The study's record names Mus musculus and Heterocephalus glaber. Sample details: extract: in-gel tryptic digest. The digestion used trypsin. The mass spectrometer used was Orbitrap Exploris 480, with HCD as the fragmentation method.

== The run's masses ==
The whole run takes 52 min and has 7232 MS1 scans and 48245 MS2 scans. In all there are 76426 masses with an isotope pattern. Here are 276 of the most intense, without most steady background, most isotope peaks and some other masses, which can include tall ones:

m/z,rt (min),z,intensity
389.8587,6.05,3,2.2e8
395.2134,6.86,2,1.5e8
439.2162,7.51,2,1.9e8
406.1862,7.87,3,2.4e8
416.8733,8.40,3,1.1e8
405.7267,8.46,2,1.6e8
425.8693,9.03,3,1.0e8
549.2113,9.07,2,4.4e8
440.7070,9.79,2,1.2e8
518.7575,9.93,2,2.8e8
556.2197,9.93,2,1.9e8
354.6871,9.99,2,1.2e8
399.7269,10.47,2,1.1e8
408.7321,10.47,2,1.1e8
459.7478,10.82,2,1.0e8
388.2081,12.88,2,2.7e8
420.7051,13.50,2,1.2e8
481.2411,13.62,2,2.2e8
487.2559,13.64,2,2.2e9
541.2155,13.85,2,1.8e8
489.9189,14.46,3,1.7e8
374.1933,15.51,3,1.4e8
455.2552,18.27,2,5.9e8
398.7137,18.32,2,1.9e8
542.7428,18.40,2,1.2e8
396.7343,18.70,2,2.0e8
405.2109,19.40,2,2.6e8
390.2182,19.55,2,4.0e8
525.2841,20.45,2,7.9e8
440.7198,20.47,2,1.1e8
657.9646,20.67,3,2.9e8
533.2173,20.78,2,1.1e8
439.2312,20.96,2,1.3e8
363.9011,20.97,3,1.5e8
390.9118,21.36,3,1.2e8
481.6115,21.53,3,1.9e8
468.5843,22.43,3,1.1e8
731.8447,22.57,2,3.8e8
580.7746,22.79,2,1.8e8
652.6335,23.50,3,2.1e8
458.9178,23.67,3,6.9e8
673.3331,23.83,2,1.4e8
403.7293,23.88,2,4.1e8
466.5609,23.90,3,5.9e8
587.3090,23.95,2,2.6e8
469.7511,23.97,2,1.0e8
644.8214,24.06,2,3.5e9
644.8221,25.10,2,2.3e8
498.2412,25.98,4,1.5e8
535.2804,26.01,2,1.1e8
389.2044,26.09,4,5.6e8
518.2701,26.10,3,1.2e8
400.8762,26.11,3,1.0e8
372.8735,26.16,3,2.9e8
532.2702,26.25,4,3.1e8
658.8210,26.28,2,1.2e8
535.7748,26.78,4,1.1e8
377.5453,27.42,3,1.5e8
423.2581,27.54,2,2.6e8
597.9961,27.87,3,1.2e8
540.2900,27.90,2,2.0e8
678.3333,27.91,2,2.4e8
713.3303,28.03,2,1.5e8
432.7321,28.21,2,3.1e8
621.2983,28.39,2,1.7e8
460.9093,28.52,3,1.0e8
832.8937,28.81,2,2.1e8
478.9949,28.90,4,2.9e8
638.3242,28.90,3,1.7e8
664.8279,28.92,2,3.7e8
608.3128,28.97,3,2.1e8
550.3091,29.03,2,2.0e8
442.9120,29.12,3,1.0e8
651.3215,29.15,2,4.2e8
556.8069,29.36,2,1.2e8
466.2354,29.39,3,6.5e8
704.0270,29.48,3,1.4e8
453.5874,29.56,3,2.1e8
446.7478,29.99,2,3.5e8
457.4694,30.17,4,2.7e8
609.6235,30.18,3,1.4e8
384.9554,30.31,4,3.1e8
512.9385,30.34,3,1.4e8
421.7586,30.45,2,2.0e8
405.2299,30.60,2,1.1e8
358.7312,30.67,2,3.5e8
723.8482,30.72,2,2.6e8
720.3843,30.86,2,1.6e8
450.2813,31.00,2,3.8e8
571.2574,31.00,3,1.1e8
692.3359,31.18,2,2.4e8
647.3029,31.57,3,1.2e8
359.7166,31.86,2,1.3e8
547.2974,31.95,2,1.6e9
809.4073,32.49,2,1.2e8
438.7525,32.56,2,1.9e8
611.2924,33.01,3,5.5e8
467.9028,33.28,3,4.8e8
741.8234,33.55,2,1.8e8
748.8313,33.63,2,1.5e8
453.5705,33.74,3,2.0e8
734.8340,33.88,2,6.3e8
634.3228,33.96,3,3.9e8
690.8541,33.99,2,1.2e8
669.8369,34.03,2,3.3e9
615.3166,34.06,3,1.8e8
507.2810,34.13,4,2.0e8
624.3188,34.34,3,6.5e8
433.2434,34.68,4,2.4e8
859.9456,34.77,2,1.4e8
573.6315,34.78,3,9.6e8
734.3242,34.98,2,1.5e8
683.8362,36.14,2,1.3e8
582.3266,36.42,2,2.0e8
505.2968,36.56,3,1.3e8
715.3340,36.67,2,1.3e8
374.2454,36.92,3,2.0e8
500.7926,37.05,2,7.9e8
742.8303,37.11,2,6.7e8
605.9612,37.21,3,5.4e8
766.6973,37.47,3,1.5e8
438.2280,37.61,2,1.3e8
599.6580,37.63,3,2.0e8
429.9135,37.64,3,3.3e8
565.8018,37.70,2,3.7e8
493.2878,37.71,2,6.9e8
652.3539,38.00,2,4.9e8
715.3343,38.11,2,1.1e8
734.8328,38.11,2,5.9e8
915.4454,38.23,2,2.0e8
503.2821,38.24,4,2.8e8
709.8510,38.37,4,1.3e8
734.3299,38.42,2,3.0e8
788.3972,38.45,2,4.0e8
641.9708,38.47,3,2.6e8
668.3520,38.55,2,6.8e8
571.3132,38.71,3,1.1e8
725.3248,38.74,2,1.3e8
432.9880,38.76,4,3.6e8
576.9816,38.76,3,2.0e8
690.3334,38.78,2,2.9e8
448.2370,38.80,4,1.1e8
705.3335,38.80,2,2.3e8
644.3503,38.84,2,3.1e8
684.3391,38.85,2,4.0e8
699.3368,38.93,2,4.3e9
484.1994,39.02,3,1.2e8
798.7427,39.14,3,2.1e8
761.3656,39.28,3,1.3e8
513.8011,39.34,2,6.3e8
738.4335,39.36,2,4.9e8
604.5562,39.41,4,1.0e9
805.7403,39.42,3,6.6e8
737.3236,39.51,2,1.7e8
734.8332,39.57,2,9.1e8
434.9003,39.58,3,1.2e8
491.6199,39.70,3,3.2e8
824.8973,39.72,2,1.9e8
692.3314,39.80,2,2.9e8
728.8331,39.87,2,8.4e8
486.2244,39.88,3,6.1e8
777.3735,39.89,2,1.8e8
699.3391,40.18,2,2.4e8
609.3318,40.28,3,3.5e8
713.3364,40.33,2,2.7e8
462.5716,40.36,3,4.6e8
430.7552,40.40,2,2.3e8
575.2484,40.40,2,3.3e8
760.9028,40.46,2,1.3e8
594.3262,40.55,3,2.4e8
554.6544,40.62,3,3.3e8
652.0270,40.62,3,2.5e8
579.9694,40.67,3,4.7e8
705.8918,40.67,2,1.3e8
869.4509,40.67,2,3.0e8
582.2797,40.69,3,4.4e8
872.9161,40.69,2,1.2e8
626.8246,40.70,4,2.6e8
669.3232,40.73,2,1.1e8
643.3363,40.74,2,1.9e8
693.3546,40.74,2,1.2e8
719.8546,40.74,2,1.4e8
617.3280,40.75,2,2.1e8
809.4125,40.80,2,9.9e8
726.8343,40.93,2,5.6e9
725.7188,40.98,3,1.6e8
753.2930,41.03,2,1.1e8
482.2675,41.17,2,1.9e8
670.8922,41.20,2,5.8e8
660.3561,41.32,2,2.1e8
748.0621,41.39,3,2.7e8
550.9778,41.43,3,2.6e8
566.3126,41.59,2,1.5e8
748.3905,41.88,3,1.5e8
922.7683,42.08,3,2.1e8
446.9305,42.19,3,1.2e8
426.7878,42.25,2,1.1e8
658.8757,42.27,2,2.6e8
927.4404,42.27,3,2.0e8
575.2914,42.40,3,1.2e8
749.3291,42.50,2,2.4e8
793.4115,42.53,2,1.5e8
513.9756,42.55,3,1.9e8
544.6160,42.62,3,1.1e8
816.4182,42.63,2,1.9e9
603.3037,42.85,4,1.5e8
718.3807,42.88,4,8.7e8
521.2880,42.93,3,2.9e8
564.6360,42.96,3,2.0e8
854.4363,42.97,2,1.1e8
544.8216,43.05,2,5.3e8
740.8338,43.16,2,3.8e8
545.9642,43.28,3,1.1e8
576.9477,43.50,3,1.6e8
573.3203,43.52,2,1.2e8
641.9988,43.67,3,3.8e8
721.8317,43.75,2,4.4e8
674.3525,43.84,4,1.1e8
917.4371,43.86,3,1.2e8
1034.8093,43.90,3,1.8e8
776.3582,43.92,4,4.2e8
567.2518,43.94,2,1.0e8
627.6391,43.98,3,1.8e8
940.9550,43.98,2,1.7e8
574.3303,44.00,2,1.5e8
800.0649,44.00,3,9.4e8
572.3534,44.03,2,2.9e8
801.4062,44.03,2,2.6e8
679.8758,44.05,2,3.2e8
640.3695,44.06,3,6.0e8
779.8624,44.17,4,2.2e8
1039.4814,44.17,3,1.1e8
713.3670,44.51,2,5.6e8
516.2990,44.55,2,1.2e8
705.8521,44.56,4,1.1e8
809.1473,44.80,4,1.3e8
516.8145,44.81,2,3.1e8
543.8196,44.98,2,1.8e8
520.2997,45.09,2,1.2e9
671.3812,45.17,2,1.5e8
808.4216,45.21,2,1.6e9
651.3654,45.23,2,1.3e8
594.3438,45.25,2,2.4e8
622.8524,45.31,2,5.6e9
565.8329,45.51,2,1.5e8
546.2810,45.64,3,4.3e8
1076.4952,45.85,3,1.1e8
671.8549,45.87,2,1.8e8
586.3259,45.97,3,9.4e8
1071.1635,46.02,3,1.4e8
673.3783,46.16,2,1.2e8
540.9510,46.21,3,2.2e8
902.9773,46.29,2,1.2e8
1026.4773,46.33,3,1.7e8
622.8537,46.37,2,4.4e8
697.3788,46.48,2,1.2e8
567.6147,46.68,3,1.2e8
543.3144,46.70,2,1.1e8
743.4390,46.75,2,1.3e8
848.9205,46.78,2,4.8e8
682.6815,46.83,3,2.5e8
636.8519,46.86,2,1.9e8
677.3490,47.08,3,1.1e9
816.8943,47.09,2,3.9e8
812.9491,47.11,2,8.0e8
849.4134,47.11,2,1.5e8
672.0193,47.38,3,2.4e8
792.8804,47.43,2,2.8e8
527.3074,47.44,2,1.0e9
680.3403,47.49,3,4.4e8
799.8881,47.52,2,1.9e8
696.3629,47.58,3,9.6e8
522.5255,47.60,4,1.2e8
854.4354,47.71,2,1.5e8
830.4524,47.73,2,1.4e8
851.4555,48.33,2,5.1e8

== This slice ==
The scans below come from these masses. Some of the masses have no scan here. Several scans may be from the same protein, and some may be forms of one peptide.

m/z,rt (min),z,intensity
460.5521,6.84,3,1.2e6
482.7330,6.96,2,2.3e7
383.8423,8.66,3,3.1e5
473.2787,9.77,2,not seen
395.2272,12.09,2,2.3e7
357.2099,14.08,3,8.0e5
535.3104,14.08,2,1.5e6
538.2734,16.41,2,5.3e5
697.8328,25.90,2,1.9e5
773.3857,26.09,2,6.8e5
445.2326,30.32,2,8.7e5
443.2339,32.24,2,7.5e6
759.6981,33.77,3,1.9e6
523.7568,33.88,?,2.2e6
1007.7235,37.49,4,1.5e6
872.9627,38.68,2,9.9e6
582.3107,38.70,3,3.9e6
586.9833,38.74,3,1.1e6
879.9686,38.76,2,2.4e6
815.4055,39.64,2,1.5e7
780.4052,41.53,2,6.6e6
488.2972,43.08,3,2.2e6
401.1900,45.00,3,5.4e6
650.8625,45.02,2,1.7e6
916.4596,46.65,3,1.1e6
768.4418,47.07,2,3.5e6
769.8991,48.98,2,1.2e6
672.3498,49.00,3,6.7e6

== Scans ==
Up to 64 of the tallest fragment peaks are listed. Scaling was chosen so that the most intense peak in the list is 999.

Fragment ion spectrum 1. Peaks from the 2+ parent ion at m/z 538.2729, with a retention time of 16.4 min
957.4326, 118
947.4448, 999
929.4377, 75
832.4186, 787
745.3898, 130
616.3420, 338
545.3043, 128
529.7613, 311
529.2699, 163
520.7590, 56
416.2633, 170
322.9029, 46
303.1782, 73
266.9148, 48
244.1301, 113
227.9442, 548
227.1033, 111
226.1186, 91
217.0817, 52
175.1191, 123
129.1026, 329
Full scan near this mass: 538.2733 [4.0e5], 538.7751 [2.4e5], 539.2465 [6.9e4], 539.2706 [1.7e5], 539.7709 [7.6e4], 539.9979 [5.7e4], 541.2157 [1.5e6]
Peptide: KDPSQTQGSK
Certainty: moderate
Next best: none
Protein: Probable JmjC domain-containing histone demethylation protein 2C (Jmjd1c, A0A0A0MQ98, Mus musculus), if the peptide is right
Fragment matches: 832.42 [y8], 947.44 [y9], 244.13 [b2], 929.44 [b9], 129.10 [y1-H2O], 226.12 [b2-H2O], 227.10 [b2-NH3], 529.27 [precursor-H2O++], 529.76 [precursor-NH3++]

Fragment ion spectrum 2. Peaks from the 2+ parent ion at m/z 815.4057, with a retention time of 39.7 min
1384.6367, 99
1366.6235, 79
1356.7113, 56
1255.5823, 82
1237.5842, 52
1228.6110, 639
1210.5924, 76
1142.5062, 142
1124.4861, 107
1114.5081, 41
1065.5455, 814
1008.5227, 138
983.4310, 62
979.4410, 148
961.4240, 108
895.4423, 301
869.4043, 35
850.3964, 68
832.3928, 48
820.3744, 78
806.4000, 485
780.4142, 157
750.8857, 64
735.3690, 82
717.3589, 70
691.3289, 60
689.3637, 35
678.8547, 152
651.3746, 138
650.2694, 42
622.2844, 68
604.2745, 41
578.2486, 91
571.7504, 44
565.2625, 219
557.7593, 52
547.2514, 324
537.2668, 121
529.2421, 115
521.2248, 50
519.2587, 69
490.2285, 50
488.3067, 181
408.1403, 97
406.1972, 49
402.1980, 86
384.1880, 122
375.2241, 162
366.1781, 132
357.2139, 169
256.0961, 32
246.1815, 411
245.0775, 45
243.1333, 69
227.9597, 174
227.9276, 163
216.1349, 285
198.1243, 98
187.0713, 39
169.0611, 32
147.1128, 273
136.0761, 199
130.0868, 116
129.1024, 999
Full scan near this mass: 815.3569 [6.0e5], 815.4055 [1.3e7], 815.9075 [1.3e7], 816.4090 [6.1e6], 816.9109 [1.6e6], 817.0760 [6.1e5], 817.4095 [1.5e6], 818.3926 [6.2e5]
Peptide: EGSKYGIDEYLEVK
Certainty: very high
Next best: none
Protein: Succinate-semialdehyde dehydrogenase, mitochondrial (Aldh5a1, Q8BWF0, Mus musculus)
Fragment matches: 147.11 [y1], 246.18 [y2], 375.22 [y3], 488.31 [y4], 651.37 [y5], 780.41 [y6], 895.44 [y7], 1008.52 [y8], 1065.55 [y9], 1228.61 [y10], 1356.71 [y11], 678.85 [y11++], 750.89 [y13++], 187.07 [b2], 402.20 [b4], 565.26 [b5], 622.28 [b6], 735.37 [b7], 850.40 [b8], 979.44 [b9], 490.23 [b9++], 1142.51 [b10], 571.75 [b10++], 1255.58 [b11], 1384.64 [b12], 129.10 [y1-H2O], 130.09 [y1-NH3], 357.21 [y3-H2O], 1210.59 [y10-H2O], 169.06 [b2-H2O], 256.10 [b3-H2O], 384.19 [b4-H2O], 547.25 [b5-H2O], 604.27 [b6-H2O], 717.36 [b7-H2O], 832.39 [b8-H2O], 961.42 [b9-H2O], 1124.49 [b10-H2O], 1237.58 [b11-H2O], 1366.62 [b12-H2O], 537.27 [a5], 1114.51 [a10], 806.40 [precursor-H2O++], 198.12 [int(SK-H2O)], 216.13 [int(SK)], 243.13 [int(LE)], 245.08 [int(DE)], 406.20 [int(EYL)], 408.14 [int(DEY)], 521.22 [int(IDEY)], 136.08 [Imm-Y]

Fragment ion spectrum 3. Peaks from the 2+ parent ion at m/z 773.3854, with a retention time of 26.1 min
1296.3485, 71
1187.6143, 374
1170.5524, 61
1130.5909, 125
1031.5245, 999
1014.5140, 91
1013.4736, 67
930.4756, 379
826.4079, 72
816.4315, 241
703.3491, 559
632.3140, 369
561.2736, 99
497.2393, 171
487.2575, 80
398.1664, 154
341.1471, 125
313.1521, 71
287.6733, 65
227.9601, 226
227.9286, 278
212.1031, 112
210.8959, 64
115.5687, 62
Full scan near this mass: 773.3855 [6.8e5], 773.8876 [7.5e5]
Peptide: AGTEGVTNLAANSANR
Certainty: very high
Next best: none
Protein: Protein FAM126B isoform X1 (Fam126b, A0AAX6SAA3, Heterocephalus glaber)
Fragment matches: 561.27 [y5], 632.31 [y6], 703.35 [y7], 816.43 [y8], 930.48 [y9], 1031.52 [y10], 1130.59 [y11], 1187.61 [y12], 212.10 [b3-H2O], 341.15 [b4-H2O], 398.17 [b5-H2O], 497.24 [b6-H2O]

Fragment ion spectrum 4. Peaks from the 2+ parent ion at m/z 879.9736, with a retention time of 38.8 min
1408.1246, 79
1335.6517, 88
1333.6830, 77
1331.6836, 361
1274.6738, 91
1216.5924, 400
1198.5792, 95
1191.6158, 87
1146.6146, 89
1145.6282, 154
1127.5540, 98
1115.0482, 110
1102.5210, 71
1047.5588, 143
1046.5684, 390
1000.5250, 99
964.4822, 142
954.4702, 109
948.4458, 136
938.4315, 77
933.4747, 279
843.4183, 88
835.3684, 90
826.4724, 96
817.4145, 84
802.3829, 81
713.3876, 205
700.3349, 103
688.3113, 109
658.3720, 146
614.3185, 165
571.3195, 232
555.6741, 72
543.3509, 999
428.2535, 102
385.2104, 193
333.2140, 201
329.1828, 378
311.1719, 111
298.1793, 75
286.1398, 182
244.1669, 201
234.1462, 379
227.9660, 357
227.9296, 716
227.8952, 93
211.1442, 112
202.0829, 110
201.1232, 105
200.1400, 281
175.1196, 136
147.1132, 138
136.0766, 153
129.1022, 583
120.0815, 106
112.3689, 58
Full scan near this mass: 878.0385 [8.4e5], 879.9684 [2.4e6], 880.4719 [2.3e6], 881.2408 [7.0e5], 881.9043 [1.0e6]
Peptide: AKEVGEVLC[+71.0371]TDPLVSK
Certainty: high
Next best: none
Protein: Succinate-semialdehyde dehydrogenase, mitochondrial (Aldh5a1, Q8BWF0, Mus musculus)
Fragment matches: 147.11 [y1], 234.15 [y2], 333.21 [y3], 543.35 [y5], 658.37 [y6], 933.47 [y8], 1046.57 [y9], 1145.63 [y10], 1274.67 [y11], 1331.68 [y12], 200.14 [b2], 329.18 [b3], 428.25 [b4], 614.32 [b6], 713.39 [b7], 826.47 [b8], 1000.53 [b9], 1216.59 [b11], 129.10 [y1-H2O], 311.17 [b3-H2O], 1198.58 [b11-H2O], 211.14 [int(PL)], 286.14 [int(EVG)], 385.21 [int(VGEV)]

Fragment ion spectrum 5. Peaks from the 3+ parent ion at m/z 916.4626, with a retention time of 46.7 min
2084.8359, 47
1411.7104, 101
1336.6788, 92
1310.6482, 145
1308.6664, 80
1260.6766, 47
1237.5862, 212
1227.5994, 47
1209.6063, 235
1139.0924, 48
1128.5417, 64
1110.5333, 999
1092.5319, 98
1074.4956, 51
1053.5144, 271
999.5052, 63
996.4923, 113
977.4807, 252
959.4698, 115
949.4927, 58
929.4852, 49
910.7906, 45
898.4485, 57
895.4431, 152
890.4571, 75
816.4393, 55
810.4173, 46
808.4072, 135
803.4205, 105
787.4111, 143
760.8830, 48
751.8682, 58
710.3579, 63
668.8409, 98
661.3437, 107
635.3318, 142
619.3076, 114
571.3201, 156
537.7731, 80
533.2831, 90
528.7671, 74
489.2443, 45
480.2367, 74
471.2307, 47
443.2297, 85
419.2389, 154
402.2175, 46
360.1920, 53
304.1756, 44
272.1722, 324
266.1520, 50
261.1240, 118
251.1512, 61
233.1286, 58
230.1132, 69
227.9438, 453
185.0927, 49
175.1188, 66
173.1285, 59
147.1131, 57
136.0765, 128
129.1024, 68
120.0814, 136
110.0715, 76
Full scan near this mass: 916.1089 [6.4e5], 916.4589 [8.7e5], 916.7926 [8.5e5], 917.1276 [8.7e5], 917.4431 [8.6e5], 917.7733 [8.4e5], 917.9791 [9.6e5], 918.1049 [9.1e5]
Peptide: FRPSFPASSPYVTTVGGTSFQNPFR
Certainty: very high
Next best: none
Protein: Tripeptidyl-peptidase 1 (TPP1, G5BBQ3, Heterocephalus glaber)
Fragment matches: 175.12 [y1], 419.24 [y3], 533.28 [y4], 661.34 [y5], 808.41 [y6], 895.44 [y7], 996.49 [y8], 1053.51 [y9], 1110.53 [y10], 1209.61 [y11], 1310.65 [y12], 1411.71 [y13], 304.18 [b2], 635.33 [b5], 803.42 [b7], 402.22 [b7++], 890.46 [b8], 977.48 [b9], 489.24 [b9++], 537.77 [b10++], 1237.59 [b11], 619.31 [b11++], 1336.68 [b12], 668.84 [b12++], 1092.53 [y10-H2O], 999.51 [y19-H2O++], 471.23 [b4-NH3], 959.47 [b9-H2O], 480.24 [b9-H2O++], 528.77 [b10-H2O++], 710.36 [b13-H2O++], 760.88 [b14-H2O++], 810.42 [b15-H2O++], 949.49 [a9], 910.79 [precursor-NH3+++], 185.09 [int(PS)], 233.13 [int(PY-CO)], 261.12 [int(PY)], 360.19 [int(PYV)], 120.08 [Imm-F], 136.08 [Imm-Y]

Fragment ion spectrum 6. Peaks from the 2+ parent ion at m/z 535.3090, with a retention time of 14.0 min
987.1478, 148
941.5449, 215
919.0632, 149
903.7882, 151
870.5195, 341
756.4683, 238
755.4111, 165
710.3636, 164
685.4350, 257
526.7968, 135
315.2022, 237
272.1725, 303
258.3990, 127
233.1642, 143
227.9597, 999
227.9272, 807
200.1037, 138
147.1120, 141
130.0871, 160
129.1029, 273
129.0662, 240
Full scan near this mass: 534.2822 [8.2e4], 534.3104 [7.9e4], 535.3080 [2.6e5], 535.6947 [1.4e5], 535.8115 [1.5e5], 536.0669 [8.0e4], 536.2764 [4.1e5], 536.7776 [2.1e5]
Peptide: GAANATRIPAK
Certainty: very high
Next best: none
Protein: Microtubule-associated protein (Mapt, A0AAX6S5E8, Heterocephalus glaber)
Fragment matches: 147.11 [y1], 315.20 [y3], 685.44 [y6], 756.47 [y7], 870.52 [y8], 941.54 [y9], 129.07 [b2], 200.10 [b3], 755.41 [b8], 129.10 [y1-H2O], 130.09 [y1-NH3], 526.80 [precursor-NH3++]

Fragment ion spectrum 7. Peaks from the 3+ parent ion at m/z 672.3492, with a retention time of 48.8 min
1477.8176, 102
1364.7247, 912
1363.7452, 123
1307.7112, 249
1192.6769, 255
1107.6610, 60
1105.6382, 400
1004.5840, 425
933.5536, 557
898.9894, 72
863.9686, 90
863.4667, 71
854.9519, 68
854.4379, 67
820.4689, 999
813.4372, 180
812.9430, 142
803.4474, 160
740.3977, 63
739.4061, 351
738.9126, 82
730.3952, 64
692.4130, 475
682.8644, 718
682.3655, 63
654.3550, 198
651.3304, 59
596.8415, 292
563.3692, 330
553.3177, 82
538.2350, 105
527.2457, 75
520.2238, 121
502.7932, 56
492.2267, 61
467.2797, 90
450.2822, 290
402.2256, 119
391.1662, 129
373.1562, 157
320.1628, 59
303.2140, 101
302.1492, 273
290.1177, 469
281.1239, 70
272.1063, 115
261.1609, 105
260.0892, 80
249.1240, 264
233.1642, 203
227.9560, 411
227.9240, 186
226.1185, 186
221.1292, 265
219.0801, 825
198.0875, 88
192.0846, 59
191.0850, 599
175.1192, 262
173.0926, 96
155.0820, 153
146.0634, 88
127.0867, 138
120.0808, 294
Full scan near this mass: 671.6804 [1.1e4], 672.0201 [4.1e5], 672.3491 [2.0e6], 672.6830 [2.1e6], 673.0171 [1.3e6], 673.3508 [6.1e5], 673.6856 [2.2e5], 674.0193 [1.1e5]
Peptide: no confident match

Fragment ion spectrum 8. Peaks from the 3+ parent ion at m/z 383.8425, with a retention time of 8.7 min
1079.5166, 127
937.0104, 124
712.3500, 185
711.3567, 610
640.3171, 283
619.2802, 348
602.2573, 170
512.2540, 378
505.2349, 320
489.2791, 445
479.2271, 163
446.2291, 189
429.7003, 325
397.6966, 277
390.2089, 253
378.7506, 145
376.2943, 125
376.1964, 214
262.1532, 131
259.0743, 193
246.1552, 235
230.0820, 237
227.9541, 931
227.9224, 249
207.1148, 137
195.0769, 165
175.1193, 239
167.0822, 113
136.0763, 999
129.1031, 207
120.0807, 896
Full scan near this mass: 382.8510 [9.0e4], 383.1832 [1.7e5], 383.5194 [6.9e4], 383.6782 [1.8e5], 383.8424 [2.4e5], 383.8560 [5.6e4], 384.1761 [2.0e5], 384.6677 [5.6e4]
Peptide: GAYM[+15.9949]AQEHAR
Certainty: very high
Next best: none
Protein: Proline dehydrogenase (LOC101699174, A0AAX6P4I4, Heterocephalus glaber)
Fragment matches: 175.12 [y1], 246.16 [y2], 512.25 [y4], 640.32 [y5], 711.36 [y6], 429.70 [y7++], 397.70 [y7-CH4SO++], 136.08 [Imm-Y]

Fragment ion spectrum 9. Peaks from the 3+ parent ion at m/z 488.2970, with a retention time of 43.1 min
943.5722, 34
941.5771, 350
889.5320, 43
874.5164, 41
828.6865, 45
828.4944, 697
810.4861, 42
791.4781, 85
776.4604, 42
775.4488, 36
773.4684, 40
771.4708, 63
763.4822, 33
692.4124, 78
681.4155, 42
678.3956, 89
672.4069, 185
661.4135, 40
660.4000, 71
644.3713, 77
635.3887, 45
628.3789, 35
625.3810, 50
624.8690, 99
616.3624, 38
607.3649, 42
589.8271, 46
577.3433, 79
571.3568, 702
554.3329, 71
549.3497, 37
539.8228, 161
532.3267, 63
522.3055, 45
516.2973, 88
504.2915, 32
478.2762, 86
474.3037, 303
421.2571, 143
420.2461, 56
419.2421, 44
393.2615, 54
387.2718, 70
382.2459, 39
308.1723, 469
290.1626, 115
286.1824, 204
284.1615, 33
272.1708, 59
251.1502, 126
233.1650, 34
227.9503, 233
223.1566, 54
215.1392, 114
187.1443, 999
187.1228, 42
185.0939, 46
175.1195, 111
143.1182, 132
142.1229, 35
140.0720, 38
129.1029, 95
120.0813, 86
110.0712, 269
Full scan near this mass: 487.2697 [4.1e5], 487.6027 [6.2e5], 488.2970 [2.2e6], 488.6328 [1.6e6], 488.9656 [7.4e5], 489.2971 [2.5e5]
Peptide: TIGLHLGVTPSVIR
Certainty: very high
Next best: none
Protein: Tripeptidyl-peptidase 1 (TPP1, G5BBQ3, Heterocephalus glaber)
Fragment matches: 175.12 [y1], 387.27 [y3], 474.30 [y4], 571.36 [y5], 286.18 [y5++], 672.41 [y6], 771.47 [y7], 828.49 [y8], 941.58 [y9], 539.82 [y10++], 624.87 [y12++], 681.42 [y13++], 215.14 [b2], 522.31 [b5], 635.39 [b6], 692.41 [b7], 791.48 [b8], 554.33 [y5-NH3], 810.49 [y8-H2O], 616.36 [y12-NH3++], 504.29 [b5-H2O], 773.47 [b8-H2O], 874.52 [b9-H2O], 187.14 [a2], 763.48 [a8], 185.09 [int(PS)], 223.16 [int(LH-CO)], 251.15 [int(LH)], 284.16 [int(PSV)], 308.17 [int(GLH)], 421.26 [int(IGLH)], 110.07 [Imm-H]

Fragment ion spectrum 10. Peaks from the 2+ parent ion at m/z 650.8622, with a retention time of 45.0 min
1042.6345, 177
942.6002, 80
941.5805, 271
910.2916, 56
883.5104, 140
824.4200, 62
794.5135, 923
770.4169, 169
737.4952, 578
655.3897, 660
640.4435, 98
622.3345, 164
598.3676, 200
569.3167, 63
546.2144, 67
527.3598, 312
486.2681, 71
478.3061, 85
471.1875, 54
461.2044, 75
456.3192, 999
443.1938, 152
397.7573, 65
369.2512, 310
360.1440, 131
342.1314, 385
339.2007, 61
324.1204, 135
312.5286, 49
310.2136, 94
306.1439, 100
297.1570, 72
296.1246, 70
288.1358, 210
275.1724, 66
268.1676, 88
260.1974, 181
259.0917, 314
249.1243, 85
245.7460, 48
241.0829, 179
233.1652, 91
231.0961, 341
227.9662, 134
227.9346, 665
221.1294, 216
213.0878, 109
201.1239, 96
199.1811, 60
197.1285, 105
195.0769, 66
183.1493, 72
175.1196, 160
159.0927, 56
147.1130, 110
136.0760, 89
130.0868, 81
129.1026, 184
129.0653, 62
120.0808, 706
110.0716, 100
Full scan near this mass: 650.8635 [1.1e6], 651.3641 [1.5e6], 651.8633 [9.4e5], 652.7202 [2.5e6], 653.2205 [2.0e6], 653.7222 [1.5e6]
Peptide: EETFGPLAPVIK
Certainty: very high
Next best: none
Protein: Succinate-semialdehyde dehydrogenase, mitochondrial (Aldh5a1, Q8BWF0, Mus musculus)
Fragment matches: 147.11 [y1], 260.20 [y2], 456.32 [y4], 527.36 [y5], 640.44 [y6], 737.50 [y7], 369.25 [y7++], 794.51 [y8], 397.76 [y8++], 941.58 [y9], 1042.63 [y10], 259.09 [b2], 360.14 [b3], 129.10 [y1-H2O], 130.09 [y1-NH3], 241.08 [b2-H2O], 342.13 [b3-H2O], 546.21 [b5-H2O], 231.10 [a2], 197.13 [int(PV)], 221.13 [int(TF-CO)], 249.12 [int(TF)], 268.17 [int(GPL)], 288.14 [int(TFG-H2O)], 306.14 [int(TFG)], 310.21 [int(PVI)], 339.20 [int(GPLA)], 478.31 [int(PLAPV)], 120.08 [Imm-F]

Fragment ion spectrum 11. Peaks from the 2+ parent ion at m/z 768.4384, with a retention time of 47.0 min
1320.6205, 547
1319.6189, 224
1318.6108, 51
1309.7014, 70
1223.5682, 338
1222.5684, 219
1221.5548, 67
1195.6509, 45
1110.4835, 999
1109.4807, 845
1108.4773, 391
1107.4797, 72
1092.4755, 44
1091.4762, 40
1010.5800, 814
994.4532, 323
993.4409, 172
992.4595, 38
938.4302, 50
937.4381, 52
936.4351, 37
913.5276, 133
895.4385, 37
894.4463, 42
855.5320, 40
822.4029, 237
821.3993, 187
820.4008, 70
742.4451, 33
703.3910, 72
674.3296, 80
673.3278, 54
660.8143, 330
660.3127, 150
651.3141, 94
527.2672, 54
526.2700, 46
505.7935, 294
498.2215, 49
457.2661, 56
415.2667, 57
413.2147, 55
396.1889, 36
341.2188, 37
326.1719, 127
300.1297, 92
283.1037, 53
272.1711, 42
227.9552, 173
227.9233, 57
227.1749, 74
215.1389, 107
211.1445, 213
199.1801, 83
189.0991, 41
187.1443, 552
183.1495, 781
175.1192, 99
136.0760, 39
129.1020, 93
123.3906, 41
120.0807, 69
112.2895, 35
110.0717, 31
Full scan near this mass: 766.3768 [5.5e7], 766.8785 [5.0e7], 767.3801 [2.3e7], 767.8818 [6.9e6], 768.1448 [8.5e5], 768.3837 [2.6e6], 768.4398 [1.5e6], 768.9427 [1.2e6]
Peptide: ILNGQPPLGFLNPR
Certainty: very high
Next best: none
Protein: Tripeptidyl-peptidase 1 (TPP1, G5BBQ3, Heterocephalus glaber)
Fragment matches: 175.12 [y1], 272.17 [y2], 703.39 [y6], 913.53 [y8], 457.27 [y8++], 1010.58 [y9], 505.79 [y9++], 1195.65 [y11], 1309.70 [y12], 227.17 [b2], 341.22 [b3], 199.18 [a2], 120.08 [Imm-F]

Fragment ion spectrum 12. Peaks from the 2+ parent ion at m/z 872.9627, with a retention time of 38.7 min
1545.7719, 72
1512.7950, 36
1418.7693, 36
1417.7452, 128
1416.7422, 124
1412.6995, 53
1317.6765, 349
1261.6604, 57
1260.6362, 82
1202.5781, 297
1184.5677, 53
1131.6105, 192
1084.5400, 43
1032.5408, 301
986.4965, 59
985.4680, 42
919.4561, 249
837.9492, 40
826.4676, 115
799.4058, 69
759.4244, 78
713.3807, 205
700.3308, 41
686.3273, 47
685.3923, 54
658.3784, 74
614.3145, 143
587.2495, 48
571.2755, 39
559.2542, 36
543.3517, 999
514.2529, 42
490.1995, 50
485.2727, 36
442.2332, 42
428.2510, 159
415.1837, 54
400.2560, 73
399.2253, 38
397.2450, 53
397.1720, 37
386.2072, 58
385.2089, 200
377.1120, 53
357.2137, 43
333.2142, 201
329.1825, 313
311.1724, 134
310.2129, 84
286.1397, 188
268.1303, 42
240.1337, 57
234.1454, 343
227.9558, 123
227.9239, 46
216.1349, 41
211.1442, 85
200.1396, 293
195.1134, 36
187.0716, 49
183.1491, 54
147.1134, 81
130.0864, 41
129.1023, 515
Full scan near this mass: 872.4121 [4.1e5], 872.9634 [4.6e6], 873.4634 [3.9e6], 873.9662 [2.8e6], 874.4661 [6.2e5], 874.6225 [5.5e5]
Compared with scan 4, this peptide measures about 14.02 Da lighter. Shared peaks include scan 4's b6, b7, b8, y1, y2, y3, y5 and y6. Shifted by that mass: that scan's b9 to 986.50, b11 to 1202.58, y8 to 919.46, y9 to 1032.54, y10 to 1131.61.
Peptide: AKEVGEVLC[+57.0215]TDPLVSK
Certainty: very high
Next best: none
Protein: Succinate-semialdehyde dehydrogenase, mitochondrial (Aldh5a1, Q8BWF0, Mus musculus)
Fragment matches: 147.11 [y1], 234.15 [y2], 333.21 [y3], 543.35 [y5], 658.38 [y6], 759.42 [y7], 919.46 [y8], 1032.54 [y9], 1131.61 [y10], 1317.68 [y12], 1416.74 [y13], 1545.77 [y14], 200.14 [b2], 329.18 [b3], 428.25 [b4], 485.27 [b5], 614.31 [b6], 713.38 [b7], 826.47 [b8], 986.50 [b9], 1202.58 [b11], 1412.70 [b13], 129.10 [y1-H2O], 130.09 [y1-NH3], 216.13 [y2-H2O], 311.17 [b3-H2O], 1184.57 [b11-H2O], 400.26 [a4], 685.39 [a7], 183.15 [int(PL-CO)], 187.07 [int(GE)], 211.14 [int(PL)], 268.13 [int(EVG-H2O)], 286.14 [int(EVG)], 310.21 [int(PLV)], 357.21 [int(KEV)], 377.11 [int(C[+57.0215]TD)], 385.21 [int(VGEV)], 397.25 [int(PLVS)], 399.23 [int(GEVL)], 415.18 [int(EVGE)], 490.20 [int(LC[+57.0215]TD)], 1417.75 [y13 isotope]

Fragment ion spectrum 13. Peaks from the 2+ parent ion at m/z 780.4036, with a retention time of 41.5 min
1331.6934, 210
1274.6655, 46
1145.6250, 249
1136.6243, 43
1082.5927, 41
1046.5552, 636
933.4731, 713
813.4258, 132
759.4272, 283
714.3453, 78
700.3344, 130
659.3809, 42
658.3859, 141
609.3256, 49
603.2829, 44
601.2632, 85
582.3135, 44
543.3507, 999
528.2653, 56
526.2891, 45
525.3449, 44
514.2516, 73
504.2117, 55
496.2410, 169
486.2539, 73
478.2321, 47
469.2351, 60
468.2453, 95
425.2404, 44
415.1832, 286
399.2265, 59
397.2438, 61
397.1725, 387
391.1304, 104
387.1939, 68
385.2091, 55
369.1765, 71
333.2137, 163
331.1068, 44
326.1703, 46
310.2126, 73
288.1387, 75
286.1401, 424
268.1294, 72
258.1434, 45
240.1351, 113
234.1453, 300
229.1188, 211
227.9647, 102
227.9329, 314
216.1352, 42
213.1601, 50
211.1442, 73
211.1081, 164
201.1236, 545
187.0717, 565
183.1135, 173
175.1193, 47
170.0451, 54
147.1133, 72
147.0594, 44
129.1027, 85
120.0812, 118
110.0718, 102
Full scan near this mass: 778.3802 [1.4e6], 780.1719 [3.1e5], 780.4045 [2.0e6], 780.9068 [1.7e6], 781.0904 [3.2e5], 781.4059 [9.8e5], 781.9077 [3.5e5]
Relative to scan 4, this peptide measures about 199.14 Da lighter. Recurring here: that scan's y2, y3, y5, y8, y9, y10, y11 and y12. Shifted by that mass: that scan's b4 to 229.12 (b2 here), b6 to 415.18 (b4 here), b7 to 514.25 (b5 here).
Peptide: EVGEVLC[+71.0371]TDPLVSK
Certainty: high
Next best: none
Protein: Succinate-semialdehyde dehydrogenase, mitochondrial (Aldh5a1, Q8BWF0, Mus musculus)
Fragment matches: 147.11 [y1], 234.15 [y2], 333.21 [y3], 543.35 [y5], 759.43 [y7], 933.47 [y8], 1046.56 [y9], 1145.63 [y10], 1274.67 [y11], 1331.69 [y12], 229.12 [b2], 286.14 [b3], 415.18 [b4], 514.25 [b5], 129.10 [y1-H2O], 216.14 [y2-H2O], 525.34 [y5-H2O], 211.11 [b2-H2O], 268.13 [b3-H2O], 397.17 [b4-H2O], 496.24 [b5-H2O], 609.33 [b6-H2O], 201.12 [a2], 258.14 [a3], 486.25 [a5], 187.07 [int(GE)], 211.14 [int(PL)], 213.16 [int(VL)], 288.14 [int(LC[+71.0371])], 310.21 [int(PLV)], 326.17 [int(DPL)], 385.21 [int(VGEV)], 391.13 [int(C[+71.0371]TD)], 397.24 [int(PLVS)], 399.23 [int(GEVL)], 425.24 [int(DPLV)], 504.21 [int(LC[+71.0371]TD)]

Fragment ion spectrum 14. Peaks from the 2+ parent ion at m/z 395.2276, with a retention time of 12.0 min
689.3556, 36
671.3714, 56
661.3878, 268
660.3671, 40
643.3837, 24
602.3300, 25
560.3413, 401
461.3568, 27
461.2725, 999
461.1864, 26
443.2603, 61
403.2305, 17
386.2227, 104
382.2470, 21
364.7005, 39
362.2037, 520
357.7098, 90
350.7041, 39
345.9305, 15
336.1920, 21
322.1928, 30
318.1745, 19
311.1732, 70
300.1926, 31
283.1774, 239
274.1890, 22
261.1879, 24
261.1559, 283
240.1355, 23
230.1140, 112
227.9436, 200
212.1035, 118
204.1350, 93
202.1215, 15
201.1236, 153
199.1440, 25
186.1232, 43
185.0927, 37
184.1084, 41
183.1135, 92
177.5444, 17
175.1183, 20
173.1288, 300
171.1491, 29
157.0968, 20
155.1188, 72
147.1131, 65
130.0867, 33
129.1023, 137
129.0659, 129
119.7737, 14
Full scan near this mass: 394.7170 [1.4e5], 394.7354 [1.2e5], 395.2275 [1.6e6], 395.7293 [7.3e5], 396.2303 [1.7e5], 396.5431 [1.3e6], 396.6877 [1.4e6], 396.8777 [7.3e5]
Peptide: GATVVTGGK
Certainty: very high
Next best: none
Protein: Succinate-semialdehyde dehydrogenase, mitochondrial (Aldh5a1, Q8BWF0, Mus musculus)
Fragment matches: 147.11 [y1], 204.14 [y2], 261.16 [y3], 362.20 [y4], 461.27 [y5], 560.34 [y6], 661.39 [y7], 129.07 [b2], 230.11 [b3], 129.10 [y1-H2O], 130.09 [y1-NH3], 186.12 [y2-H2O], 443.26 [y5-H2O], 643.38 [y7-H2O], 322.19 [y7-H2O++], 357.71 [y8-H2O++], 212.10 [b3-H2O], 311.17 [b4-H2O], 202.12 [a3], 386.22 [precursor-H2O++], 171.15 [int(VV-CO)], 173.13 [int(TV-CO)], 183.11 [int(TV-H2O)], 199.14 [int(VV)], 201.12 [int(TV)], 300.19 [int(TVV)]

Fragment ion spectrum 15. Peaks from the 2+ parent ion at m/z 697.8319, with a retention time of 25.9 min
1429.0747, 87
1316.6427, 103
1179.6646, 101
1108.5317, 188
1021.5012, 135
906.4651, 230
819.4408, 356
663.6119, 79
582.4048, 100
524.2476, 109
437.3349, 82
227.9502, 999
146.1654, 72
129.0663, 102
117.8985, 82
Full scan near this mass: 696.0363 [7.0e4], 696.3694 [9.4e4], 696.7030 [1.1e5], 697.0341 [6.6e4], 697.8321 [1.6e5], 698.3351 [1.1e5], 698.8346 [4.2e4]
Peptide: GAASSDSPVVYADR
Certainty: high
Next best: none
Protein: LIM and cysteine-rich domains protein 1 (LMCD1, A0A0P6JIY0, Heterocephalus glaber)
Fragment matches: 524.25 [y4], 819.44 [y7], 906.47 [y8], 1021.50 [y9], 1108.53 [y10], 129.07 [b2]

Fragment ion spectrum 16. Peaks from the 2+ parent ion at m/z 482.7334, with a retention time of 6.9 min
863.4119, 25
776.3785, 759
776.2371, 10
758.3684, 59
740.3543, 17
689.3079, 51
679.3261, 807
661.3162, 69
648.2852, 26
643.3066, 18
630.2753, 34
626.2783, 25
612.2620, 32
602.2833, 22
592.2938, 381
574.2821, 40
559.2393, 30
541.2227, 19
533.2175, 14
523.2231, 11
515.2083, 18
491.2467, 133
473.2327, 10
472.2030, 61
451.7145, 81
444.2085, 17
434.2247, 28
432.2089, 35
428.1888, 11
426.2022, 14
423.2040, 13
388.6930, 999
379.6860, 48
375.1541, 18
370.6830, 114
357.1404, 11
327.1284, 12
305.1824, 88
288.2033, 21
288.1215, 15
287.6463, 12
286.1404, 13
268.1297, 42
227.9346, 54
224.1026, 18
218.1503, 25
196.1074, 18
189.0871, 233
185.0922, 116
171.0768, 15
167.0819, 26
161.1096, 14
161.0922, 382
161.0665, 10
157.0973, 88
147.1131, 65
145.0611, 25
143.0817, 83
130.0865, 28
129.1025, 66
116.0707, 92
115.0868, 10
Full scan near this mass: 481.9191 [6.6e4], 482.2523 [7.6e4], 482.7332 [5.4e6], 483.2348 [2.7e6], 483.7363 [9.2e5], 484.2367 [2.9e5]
Peptide: TSPSTGESAK
Certainty: very high
Next best: none
Protein: Microtubule-associated protein (Mapt, A0AAX6S5E8, Heterocephalus glaber)
Fragment matches: 147.11 [y1], 218.15 [y2], 305.18 [y3], 434.22 [y4], 491.25 [y5], 592.29 [y6], 679.33 [y7], 776.38 [y8], 388.69 [y8++], 863.41 [y9], 432.21 [y9++], 189.09 [b2], 286.14 [b3], 129.10 [y1-H2O], 130.09 [y1-NH3], 473.23 [y5-H2O], 574.28 [y6-H2O], 287.65 [y6-H2O++], 661.32 [y7-H2O], 758.37 [y8-H2O], 379.69 [y8-H2O++], 423.20 [y9-H2O++], 171.08 [b2-H2O], 268.13 [b3-H2O], 161.09 [a2], 157.10 [int(SP-CO)], 167.08 [int(SP-H2O)], 185.09 [int(SP)], 288.12 [int(TGE)], 375.15 [int(STGE)], 472.20 [int(PSTGE)], 559.24 [int(PSTGES)]

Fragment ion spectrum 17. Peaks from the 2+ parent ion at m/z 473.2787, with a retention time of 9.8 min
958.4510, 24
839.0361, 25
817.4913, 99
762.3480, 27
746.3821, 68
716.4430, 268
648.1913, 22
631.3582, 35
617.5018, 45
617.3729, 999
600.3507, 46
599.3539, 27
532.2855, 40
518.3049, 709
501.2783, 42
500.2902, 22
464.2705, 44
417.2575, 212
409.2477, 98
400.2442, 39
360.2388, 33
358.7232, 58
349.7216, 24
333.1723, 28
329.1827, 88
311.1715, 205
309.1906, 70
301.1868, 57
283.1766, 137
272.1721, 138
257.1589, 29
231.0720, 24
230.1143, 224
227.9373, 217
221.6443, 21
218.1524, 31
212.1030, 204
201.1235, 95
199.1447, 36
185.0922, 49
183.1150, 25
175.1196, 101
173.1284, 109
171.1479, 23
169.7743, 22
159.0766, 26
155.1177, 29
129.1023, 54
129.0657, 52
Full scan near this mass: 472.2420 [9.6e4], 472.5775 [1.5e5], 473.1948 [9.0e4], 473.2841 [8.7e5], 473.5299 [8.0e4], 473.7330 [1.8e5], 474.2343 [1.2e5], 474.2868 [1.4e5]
Against scan 14, the neutral mass is about 156.10 Da heavier. Shared peaks include scan 14's b2 and b3. Moved by the same mass: scan 14's y2 to 360.24 (y3 here), y3 to 417.26 (y4 here), y4 to 518.30 (y5 here), y5 to 617.37 (y6 here), y6 to 716.44 (y7 here).
Peptide: GATVVTGGKR
Certainty: very high
Next best: none
Protein: Succinate-semialdehyde dehydrogenase, mitochondrial (Aldh5a1, Q8BWF0, Mus musculus)
Fragment matches: 175.12 [y1], 360.24 [y3], 417.26 [y4], 518.30 [y5], 617.37 [y6], 309.19 [y6++], 716.44 [y7], 358.72 [y7++], 817.49 [y8], 409.25 [y8++], 129.07 [b2], 230.11 [b3], 329.18 [b4], 500.29 [y5-H2O], 501.28 [y5-NH3], 600.35 [y6-NH3], 349.72 [y7-H2O++], 400.24 [y8-H2O++], 212.10 [b3-H2O], 311.17 [b4-H2O], 301.19 [a4], 464.27 [precursor-H2O++], 159.08 [int(TG)], 171.15 [int(VV-CO)], 173.13 [int(TV-CO)], 183.12 [int(TV-H2O)], 199.14 [int(VV)], 201.12 [int(TV)]

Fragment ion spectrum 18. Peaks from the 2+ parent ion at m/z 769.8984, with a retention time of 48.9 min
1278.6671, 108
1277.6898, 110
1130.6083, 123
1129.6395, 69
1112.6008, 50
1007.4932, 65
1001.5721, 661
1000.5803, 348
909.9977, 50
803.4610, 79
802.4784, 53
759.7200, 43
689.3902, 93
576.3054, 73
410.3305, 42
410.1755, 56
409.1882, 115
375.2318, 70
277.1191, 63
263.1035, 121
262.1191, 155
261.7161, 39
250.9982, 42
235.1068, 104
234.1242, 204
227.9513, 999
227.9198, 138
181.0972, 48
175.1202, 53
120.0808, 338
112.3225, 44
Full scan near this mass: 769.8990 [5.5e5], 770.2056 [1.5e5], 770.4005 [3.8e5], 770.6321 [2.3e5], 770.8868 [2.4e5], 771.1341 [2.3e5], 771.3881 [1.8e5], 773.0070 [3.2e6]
Peptide: NFFEPTLLSN[+0.9840]VTR
Certainty: very low
Next best: none
Protein: Succinate-semialdehyde dehydrogenase, mitochondrial (Aldh5a1, Q8BWF0, Mus musculus), if the peptide is right
Fragment matches: 175.12 [y1], 375.23 [y3], 803.46 [y7], 1001.57 [y9], 1130.61 [y10], 1277.69 [y11], 262.12 [b2], 409.19 [b3], 1112.60 [y10-H2O], 234.12 [a2], 277.12 [int(FE)], 120.08 [Imm-F]

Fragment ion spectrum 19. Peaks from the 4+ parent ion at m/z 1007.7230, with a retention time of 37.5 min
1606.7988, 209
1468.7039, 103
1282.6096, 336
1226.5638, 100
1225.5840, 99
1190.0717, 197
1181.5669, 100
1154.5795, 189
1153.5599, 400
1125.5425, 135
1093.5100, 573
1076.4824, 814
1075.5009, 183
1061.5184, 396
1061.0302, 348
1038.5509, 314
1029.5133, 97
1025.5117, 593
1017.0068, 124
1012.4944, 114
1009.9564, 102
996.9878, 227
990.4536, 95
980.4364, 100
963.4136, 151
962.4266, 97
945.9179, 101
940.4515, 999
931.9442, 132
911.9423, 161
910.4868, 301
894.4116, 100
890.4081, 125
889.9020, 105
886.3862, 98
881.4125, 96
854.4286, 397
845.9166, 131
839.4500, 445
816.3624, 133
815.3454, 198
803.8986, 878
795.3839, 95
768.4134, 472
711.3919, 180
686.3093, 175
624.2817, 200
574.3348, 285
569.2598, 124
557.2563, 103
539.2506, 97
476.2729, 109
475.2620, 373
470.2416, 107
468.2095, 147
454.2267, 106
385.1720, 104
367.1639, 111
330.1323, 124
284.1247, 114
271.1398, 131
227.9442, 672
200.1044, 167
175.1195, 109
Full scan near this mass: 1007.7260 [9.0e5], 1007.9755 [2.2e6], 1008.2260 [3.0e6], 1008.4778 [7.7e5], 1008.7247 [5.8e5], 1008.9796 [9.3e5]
Peptide: QAAAQPHM[+15.9949]EIPEGTTAEEAGIGDTPNLEDQAAGHVTQAR
Certainty: very high
Next best: none
Protein: Microtubule-associated protein (Mapt, A0AAX6S5E8, Heterocephalus glaber)
Fragment matches: 175.12 [y1], 475.26 [y4], 574.33 [y5], 711.39 [y6], 768.41 [y7], 839.45 [y8], 910.49 [y9], 1038.55 [y10], 1153.56 [y11], 1282.61 [y12], 1606.80 [y15], 803.90 [y15++], 854.43 [y16++], 911.94 [y17++], 940.45 [y18++], 996.99 [y19++], 1025.51 [y20++], 1061.03 [y21++], 1125.54 [y22++], 1190.07 [y23++], 1225.58 [y24++], 200.10 [b2], 271.14 [b3], 470.24 [b5], 980.44 [b9], 1093.51 [b10], 889.90 [b17++], 795.38 [y15-NH3++], 845.92 [y16-NH3++], 931.94 [y18-NH3++], 1017.01 [y20-NH3++], 1181.57 [y23-NH3++], 962.43 [b9-H2O], 963.41 [b9-NH3], 1029.51 [b10-CH4SO], 1075.50 [b10-H2O], 1076.48 [b10-NH3], 816.36 [b16-H2O++], 945.92 [b18-NH3++], 1009.96 [b20-NH3++], 284.12 [int(PEG)], 330.13 [int(AEE)], 385.17 [int(PEGT)], 557.26 [int(PEGTTA)], 569.26 [int(PNLED)], 624.28 [int(PHM[+15.9949]EI)], 890.41 [b17++ isotope]

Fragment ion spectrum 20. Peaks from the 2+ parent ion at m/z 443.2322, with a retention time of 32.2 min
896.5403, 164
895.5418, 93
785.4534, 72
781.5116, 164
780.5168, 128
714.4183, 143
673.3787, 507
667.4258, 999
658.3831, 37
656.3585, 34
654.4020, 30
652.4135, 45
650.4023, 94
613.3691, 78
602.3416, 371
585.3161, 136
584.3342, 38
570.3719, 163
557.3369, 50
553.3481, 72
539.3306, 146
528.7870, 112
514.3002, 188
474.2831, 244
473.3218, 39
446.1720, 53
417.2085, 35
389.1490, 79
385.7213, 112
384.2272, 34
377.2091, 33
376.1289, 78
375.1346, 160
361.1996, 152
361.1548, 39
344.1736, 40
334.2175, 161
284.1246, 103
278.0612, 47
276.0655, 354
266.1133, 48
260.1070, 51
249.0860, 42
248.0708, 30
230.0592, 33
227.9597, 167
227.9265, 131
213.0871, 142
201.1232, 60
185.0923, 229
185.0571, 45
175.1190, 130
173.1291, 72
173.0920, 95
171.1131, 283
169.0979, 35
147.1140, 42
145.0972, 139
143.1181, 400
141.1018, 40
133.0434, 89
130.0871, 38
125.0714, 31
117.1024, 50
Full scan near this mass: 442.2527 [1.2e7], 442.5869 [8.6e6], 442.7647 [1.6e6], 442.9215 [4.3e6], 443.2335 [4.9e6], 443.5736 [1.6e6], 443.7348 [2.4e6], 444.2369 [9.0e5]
Peptide: DPAQIWR
Certainty: very high
Next best: none
Protein: Succinate-semialdehyde dehydrogenase, mitochondrial (Aldh5a1, Q8BWF0, Mus musculus)
Fragment matches: 175.12 [y1], 361.20 [y2], 474.28 [y3], 602.34 [y4], 673.38 [y5], 385.72 [y6++], 213.09 [b2], 284.12 [b3], 344.17 [y2-NH3], 584.33 [y4-H2O], 585.32 [y4-NH3], 656.36 [y5-NH3], 377.21 [y6-NH3++], 266.11 [b3-H2O], 185.09 [a2]
Apparently also in the isolation window: VAVC[+57.0215]DIPPRGLK (3+, m/z 442.25): 147.11 [y1], 171.11 [b2], 473.32 [y4], 570.37 [y5], 667.43 [y6], 895.54 [y8]

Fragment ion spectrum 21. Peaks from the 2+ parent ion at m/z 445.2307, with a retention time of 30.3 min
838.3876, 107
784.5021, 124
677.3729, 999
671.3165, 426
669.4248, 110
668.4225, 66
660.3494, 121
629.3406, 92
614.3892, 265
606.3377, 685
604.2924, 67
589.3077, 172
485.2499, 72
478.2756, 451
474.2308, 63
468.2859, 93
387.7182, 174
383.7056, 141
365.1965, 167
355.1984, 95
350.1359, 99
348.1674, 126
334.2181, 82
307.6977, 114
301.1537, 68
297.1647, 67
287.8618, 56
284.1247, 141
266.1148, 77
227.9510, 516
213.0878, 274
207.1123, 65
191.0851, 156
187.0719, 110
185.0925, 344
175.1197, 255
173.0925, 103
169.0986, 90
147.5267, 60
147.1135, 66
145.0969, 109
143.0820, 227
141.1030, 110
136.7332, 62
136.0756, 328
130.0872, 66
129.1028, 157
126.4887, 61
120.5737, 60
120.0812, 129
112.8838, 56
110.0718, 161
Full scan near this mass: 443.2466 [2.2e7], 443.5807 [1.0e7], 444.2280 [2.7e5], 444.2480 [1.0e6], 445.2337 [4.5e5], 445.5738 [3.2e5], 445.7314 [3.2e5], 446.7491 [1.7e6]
Relative to scan 20, this peptide measures about 4.00 Da heavier. Recurring here: scan 20's b2, b3 and y1. Moved by the same mass, divided by the ion's charge: scan 20's y2 to 365.20, y3 to 478.28, y4 to 606.34, y5 to 677.37, y6++ to 387.72.
Peptide: DPAQIW[+3.9949]R
Certainty: high
Next best: none
Protein: Succinate-semialdehyde dehydrogenase, mitochondrial (Aldh5a1, Q8BWF0, Mus musculus)
Fragment matches: 175.12 [y1], 365.20 [y2], 478.28 [y3], 606.34 [y4], 677.37 [y5], 387.72 [y6++], 213.09 [b2], 284.12 [b3], 348.17 [y2-NH3], 589.31 [y4-NH3], 660.35 [y5-NH3], 266.11 [b3-H2O], 185.09 [a2], 141.10 [int(PA-CO)], 169.10 [int(PA)]

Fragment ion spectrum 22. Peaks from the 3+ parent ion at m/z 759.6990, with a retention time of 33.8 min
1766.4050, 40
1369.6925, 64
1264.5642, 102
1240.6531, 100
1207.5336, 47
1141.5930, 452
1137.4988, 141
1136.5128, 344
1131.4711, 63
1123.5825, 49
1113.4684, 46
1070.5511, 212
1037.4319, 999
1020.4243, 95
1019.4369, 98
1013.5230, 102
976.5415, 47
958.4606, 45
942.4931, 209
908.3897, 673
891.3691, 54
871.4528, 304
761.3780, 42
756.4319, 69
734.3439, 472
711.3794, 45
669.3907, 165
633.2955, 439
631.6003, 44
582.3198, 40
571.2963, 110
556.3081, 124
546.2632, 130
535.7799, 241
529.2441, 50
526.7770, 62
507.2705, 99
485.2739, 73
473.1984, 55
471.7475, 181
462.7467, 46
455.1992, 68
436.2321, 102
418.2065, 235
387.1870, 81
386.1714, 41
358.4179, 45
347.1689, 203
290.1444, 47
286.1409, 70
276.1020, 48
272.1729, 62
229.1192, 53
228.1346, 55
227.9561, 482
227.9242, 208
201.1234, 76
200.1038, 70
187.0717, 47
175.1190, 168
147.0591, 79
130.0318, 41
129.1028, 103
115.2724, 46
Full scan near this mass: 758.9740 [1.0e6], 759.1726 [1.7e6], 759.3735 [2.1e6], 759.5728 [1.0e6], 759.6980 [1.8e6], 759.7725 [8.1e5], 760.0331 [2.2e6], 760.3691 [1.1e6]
Peptide: KTYRENM[+15.9949]GNPGAAEGAQ[+0.9840]GRPR
Certainty: low
Next best: KTYRENMGNP[+15.9949]GAAEGAQ[+0.9840]GRPR (very low)
The peaks do not settle the modification site.
Protein: BRD4-interacting chromatin-remodeling complex-associated protein (Bicra, F8VPZ9, Mus musculus), if the peptide is right
Fragment matches (best match): 175.12 [y1], 272.17 [y2], 871.45 [y8], 436.23 [y8++], 942.49 [y9], 471.75 [y9++], 1013.52 [y10], 507.27 [y10++], 1070.55 [y11], 535.78 [y11++], 1207.53 [b10], 1264.56 [b11], 462.75 [y9-H2O++], 526.78 [y11-H2O++], 734.34 [y15-H2O++], 200.10 [int(GAA)]

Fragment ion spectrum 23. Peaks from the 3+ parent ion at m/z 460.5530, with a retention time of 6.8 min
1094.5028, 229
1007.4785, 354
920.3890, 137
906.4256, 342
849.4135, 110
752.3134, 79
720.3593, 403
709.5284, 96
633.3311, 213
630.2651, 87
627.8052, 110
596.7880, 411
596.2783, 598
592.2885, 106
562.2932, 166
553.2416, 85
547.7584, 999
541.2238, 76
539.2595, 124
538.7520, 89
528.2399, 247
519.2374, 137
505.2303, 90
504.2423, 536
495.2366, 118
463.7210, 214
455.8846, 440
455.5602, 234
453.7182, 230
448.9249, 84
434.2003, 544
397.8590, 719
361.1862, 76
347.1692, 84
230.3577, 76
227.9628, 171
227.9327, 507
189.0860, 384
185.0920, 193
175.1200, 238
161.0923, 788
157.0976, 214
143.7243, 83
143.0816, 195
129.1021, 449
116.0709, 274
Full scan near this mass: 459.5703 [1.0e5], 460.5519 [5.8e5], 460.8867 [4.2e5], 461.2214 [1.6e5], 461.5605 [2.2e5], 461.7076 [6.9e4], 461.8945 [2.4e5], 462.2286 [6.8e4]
Compared with scan 16, the neutral mass is about 415.18 Da heavier. Recurring here: scan 16's b2. Shifted by that mass: that scan's y1 to 562.29 (y5 here), y2 to 633.33 (y6 here), y3 to 720.36 (y7 here), y4 to 849.41 (y8 here), y5 to 906.43 (y9 here).
Peptide: TSPSTGESAKSGDR
Certainty: very high
Next best: none
Protein: Microtubule-associated protein (Mapt, A0AAX6S5E8, Heterocephalus glaber)
Fragment matches: 175.12 [y1], 347.17 [y3], 434.20 [y4], 562.29 [y5], 633.33 [y6], 720.36 [y7], 849.41 [y8], 906.43 [y9], 453.72 [y9++], 1007.48 [y10], 504.24 [y10++], 1094.50 [y11], 547.76 [y11++], 596.28 [y12++], 397.86 [y12+++], 189.09 [b2], 495.24 [y10-H2O++], 538.75 [y11-H2O++], 161.09 [a2], 157.10 [int(SP-CO)], 185.09 [int(SP)]

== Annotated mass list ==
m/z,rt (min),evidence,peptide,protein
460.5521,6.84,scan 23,TSPSTGESAKSGDR,Mapt
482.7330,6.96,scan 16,TSPSTGESAK,Mapt
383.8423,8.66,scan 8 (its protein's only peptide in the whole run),GAYM[+15.9949]AQEHAR,Proline dehydrogenase (A0AAX6P4I4) (rests on one peptide)
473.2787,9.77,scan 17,GATVVTGGKR,Aldh5a1
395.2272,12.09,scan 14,GATVVTGGK,Aldh5a1
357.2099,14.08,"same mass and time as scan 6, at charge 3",GAANATRIPAK,Mapt
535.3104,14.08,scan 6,GAANATRIPAK,Mapt
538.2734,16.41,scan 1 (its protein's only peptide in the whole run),KDPSQTQGSK (uncertain),"Jmjd1c, if the peptide is right (rests on one peptide)"
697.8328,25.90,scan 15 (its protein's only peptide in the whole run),GAASSDSPVVYADR,LMCD1 (rests on one peptide)
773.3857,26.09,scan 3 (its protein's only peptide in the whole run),AGTEGVTNLAANSANR,Fam126b (rests on one peptide)
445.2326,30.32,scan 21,DPAQIW[+3.9949]R,Aldh5a1
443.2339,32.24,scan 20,DPAQIWR,Aldh5a1
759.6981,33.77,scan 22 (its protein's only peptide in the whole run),KTYRENM[+15.9949]GNPGAAEGAQ[+0.9840]GRPR (uncertain),"Bicra, if the peptide is right (rests on one peptide)"
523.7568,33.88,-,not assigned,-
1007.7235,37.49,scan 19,QAAAQPHM[+15.9949]EIPEGTTAEEAGIGDTPNLEDQAAGHVTQAR,Mapt
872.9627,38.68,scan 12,AKEVGEVLC[+57.0215]TDPLVSK,Aldh5a1
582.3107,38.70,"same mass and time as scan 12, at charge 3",AKEVGEVLC[+57.0215]TDPLVSK,Aldh5a1
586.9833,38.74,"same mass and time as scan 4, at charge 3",AKEVGEVLC[+71.0371]TDPLVSK,Aldh5a1
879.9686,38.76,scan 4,AKEVGEVLC[+71.0371]TDPLVSK,Aldh5a1
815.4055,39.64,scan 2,EGSKYGIDEYLEVK,Aldh5a1
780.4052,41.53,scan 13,EVGEVLC[+71.0371]TDPLVSK,Aldh5a1
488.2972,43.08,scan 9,TIGLHLGVTPSVIR,TPP1
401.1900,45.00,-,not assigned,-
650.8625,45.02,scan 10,EETFGPLAPVIK,Aldh5a1
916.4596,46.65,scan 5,FRPSFPASSPYVTTVGGTSFQNPFR,TPP1
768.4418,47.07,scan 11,ILNGQPPLGFLNPR,TPP1
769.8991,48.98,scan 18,NFFEPTLLSN[+0.9840]VTR (only a guess),"Aldh5a1, if the peptide is right"
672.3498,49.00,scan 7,not assigned,-

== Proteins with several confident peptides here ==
- Scans 2, 4, 10, 12, 13, 14, 17, 20 and 21: 7 peptides of Succinate-semialdehyde dehydrogenase, mitochondrial (Aldh5a1, Q8BWF0, Mus musculus). These scans cover residues 252-267, 391-400, 425-436, 462-468 and 503-516 of its 523 residues. Scan 18 may belong here too.
- Scans 5, 9 and 11: 3 peptides of Tripeptidyl-peptidase 1 (TPP1, G5BBQ3, Heterocephalus glaber). These scans cover residues 193-206, 374-398 and 493-506 of its 563 residues.
- Scans 6, 16, 19 and 23: 4 peptides of Microtubule-associated protein (Mapt, A0AAX6S5E8, Heterocephalus glaber). These scans cover residues 77-115, 155-165 and 172-185 of its 432 residues.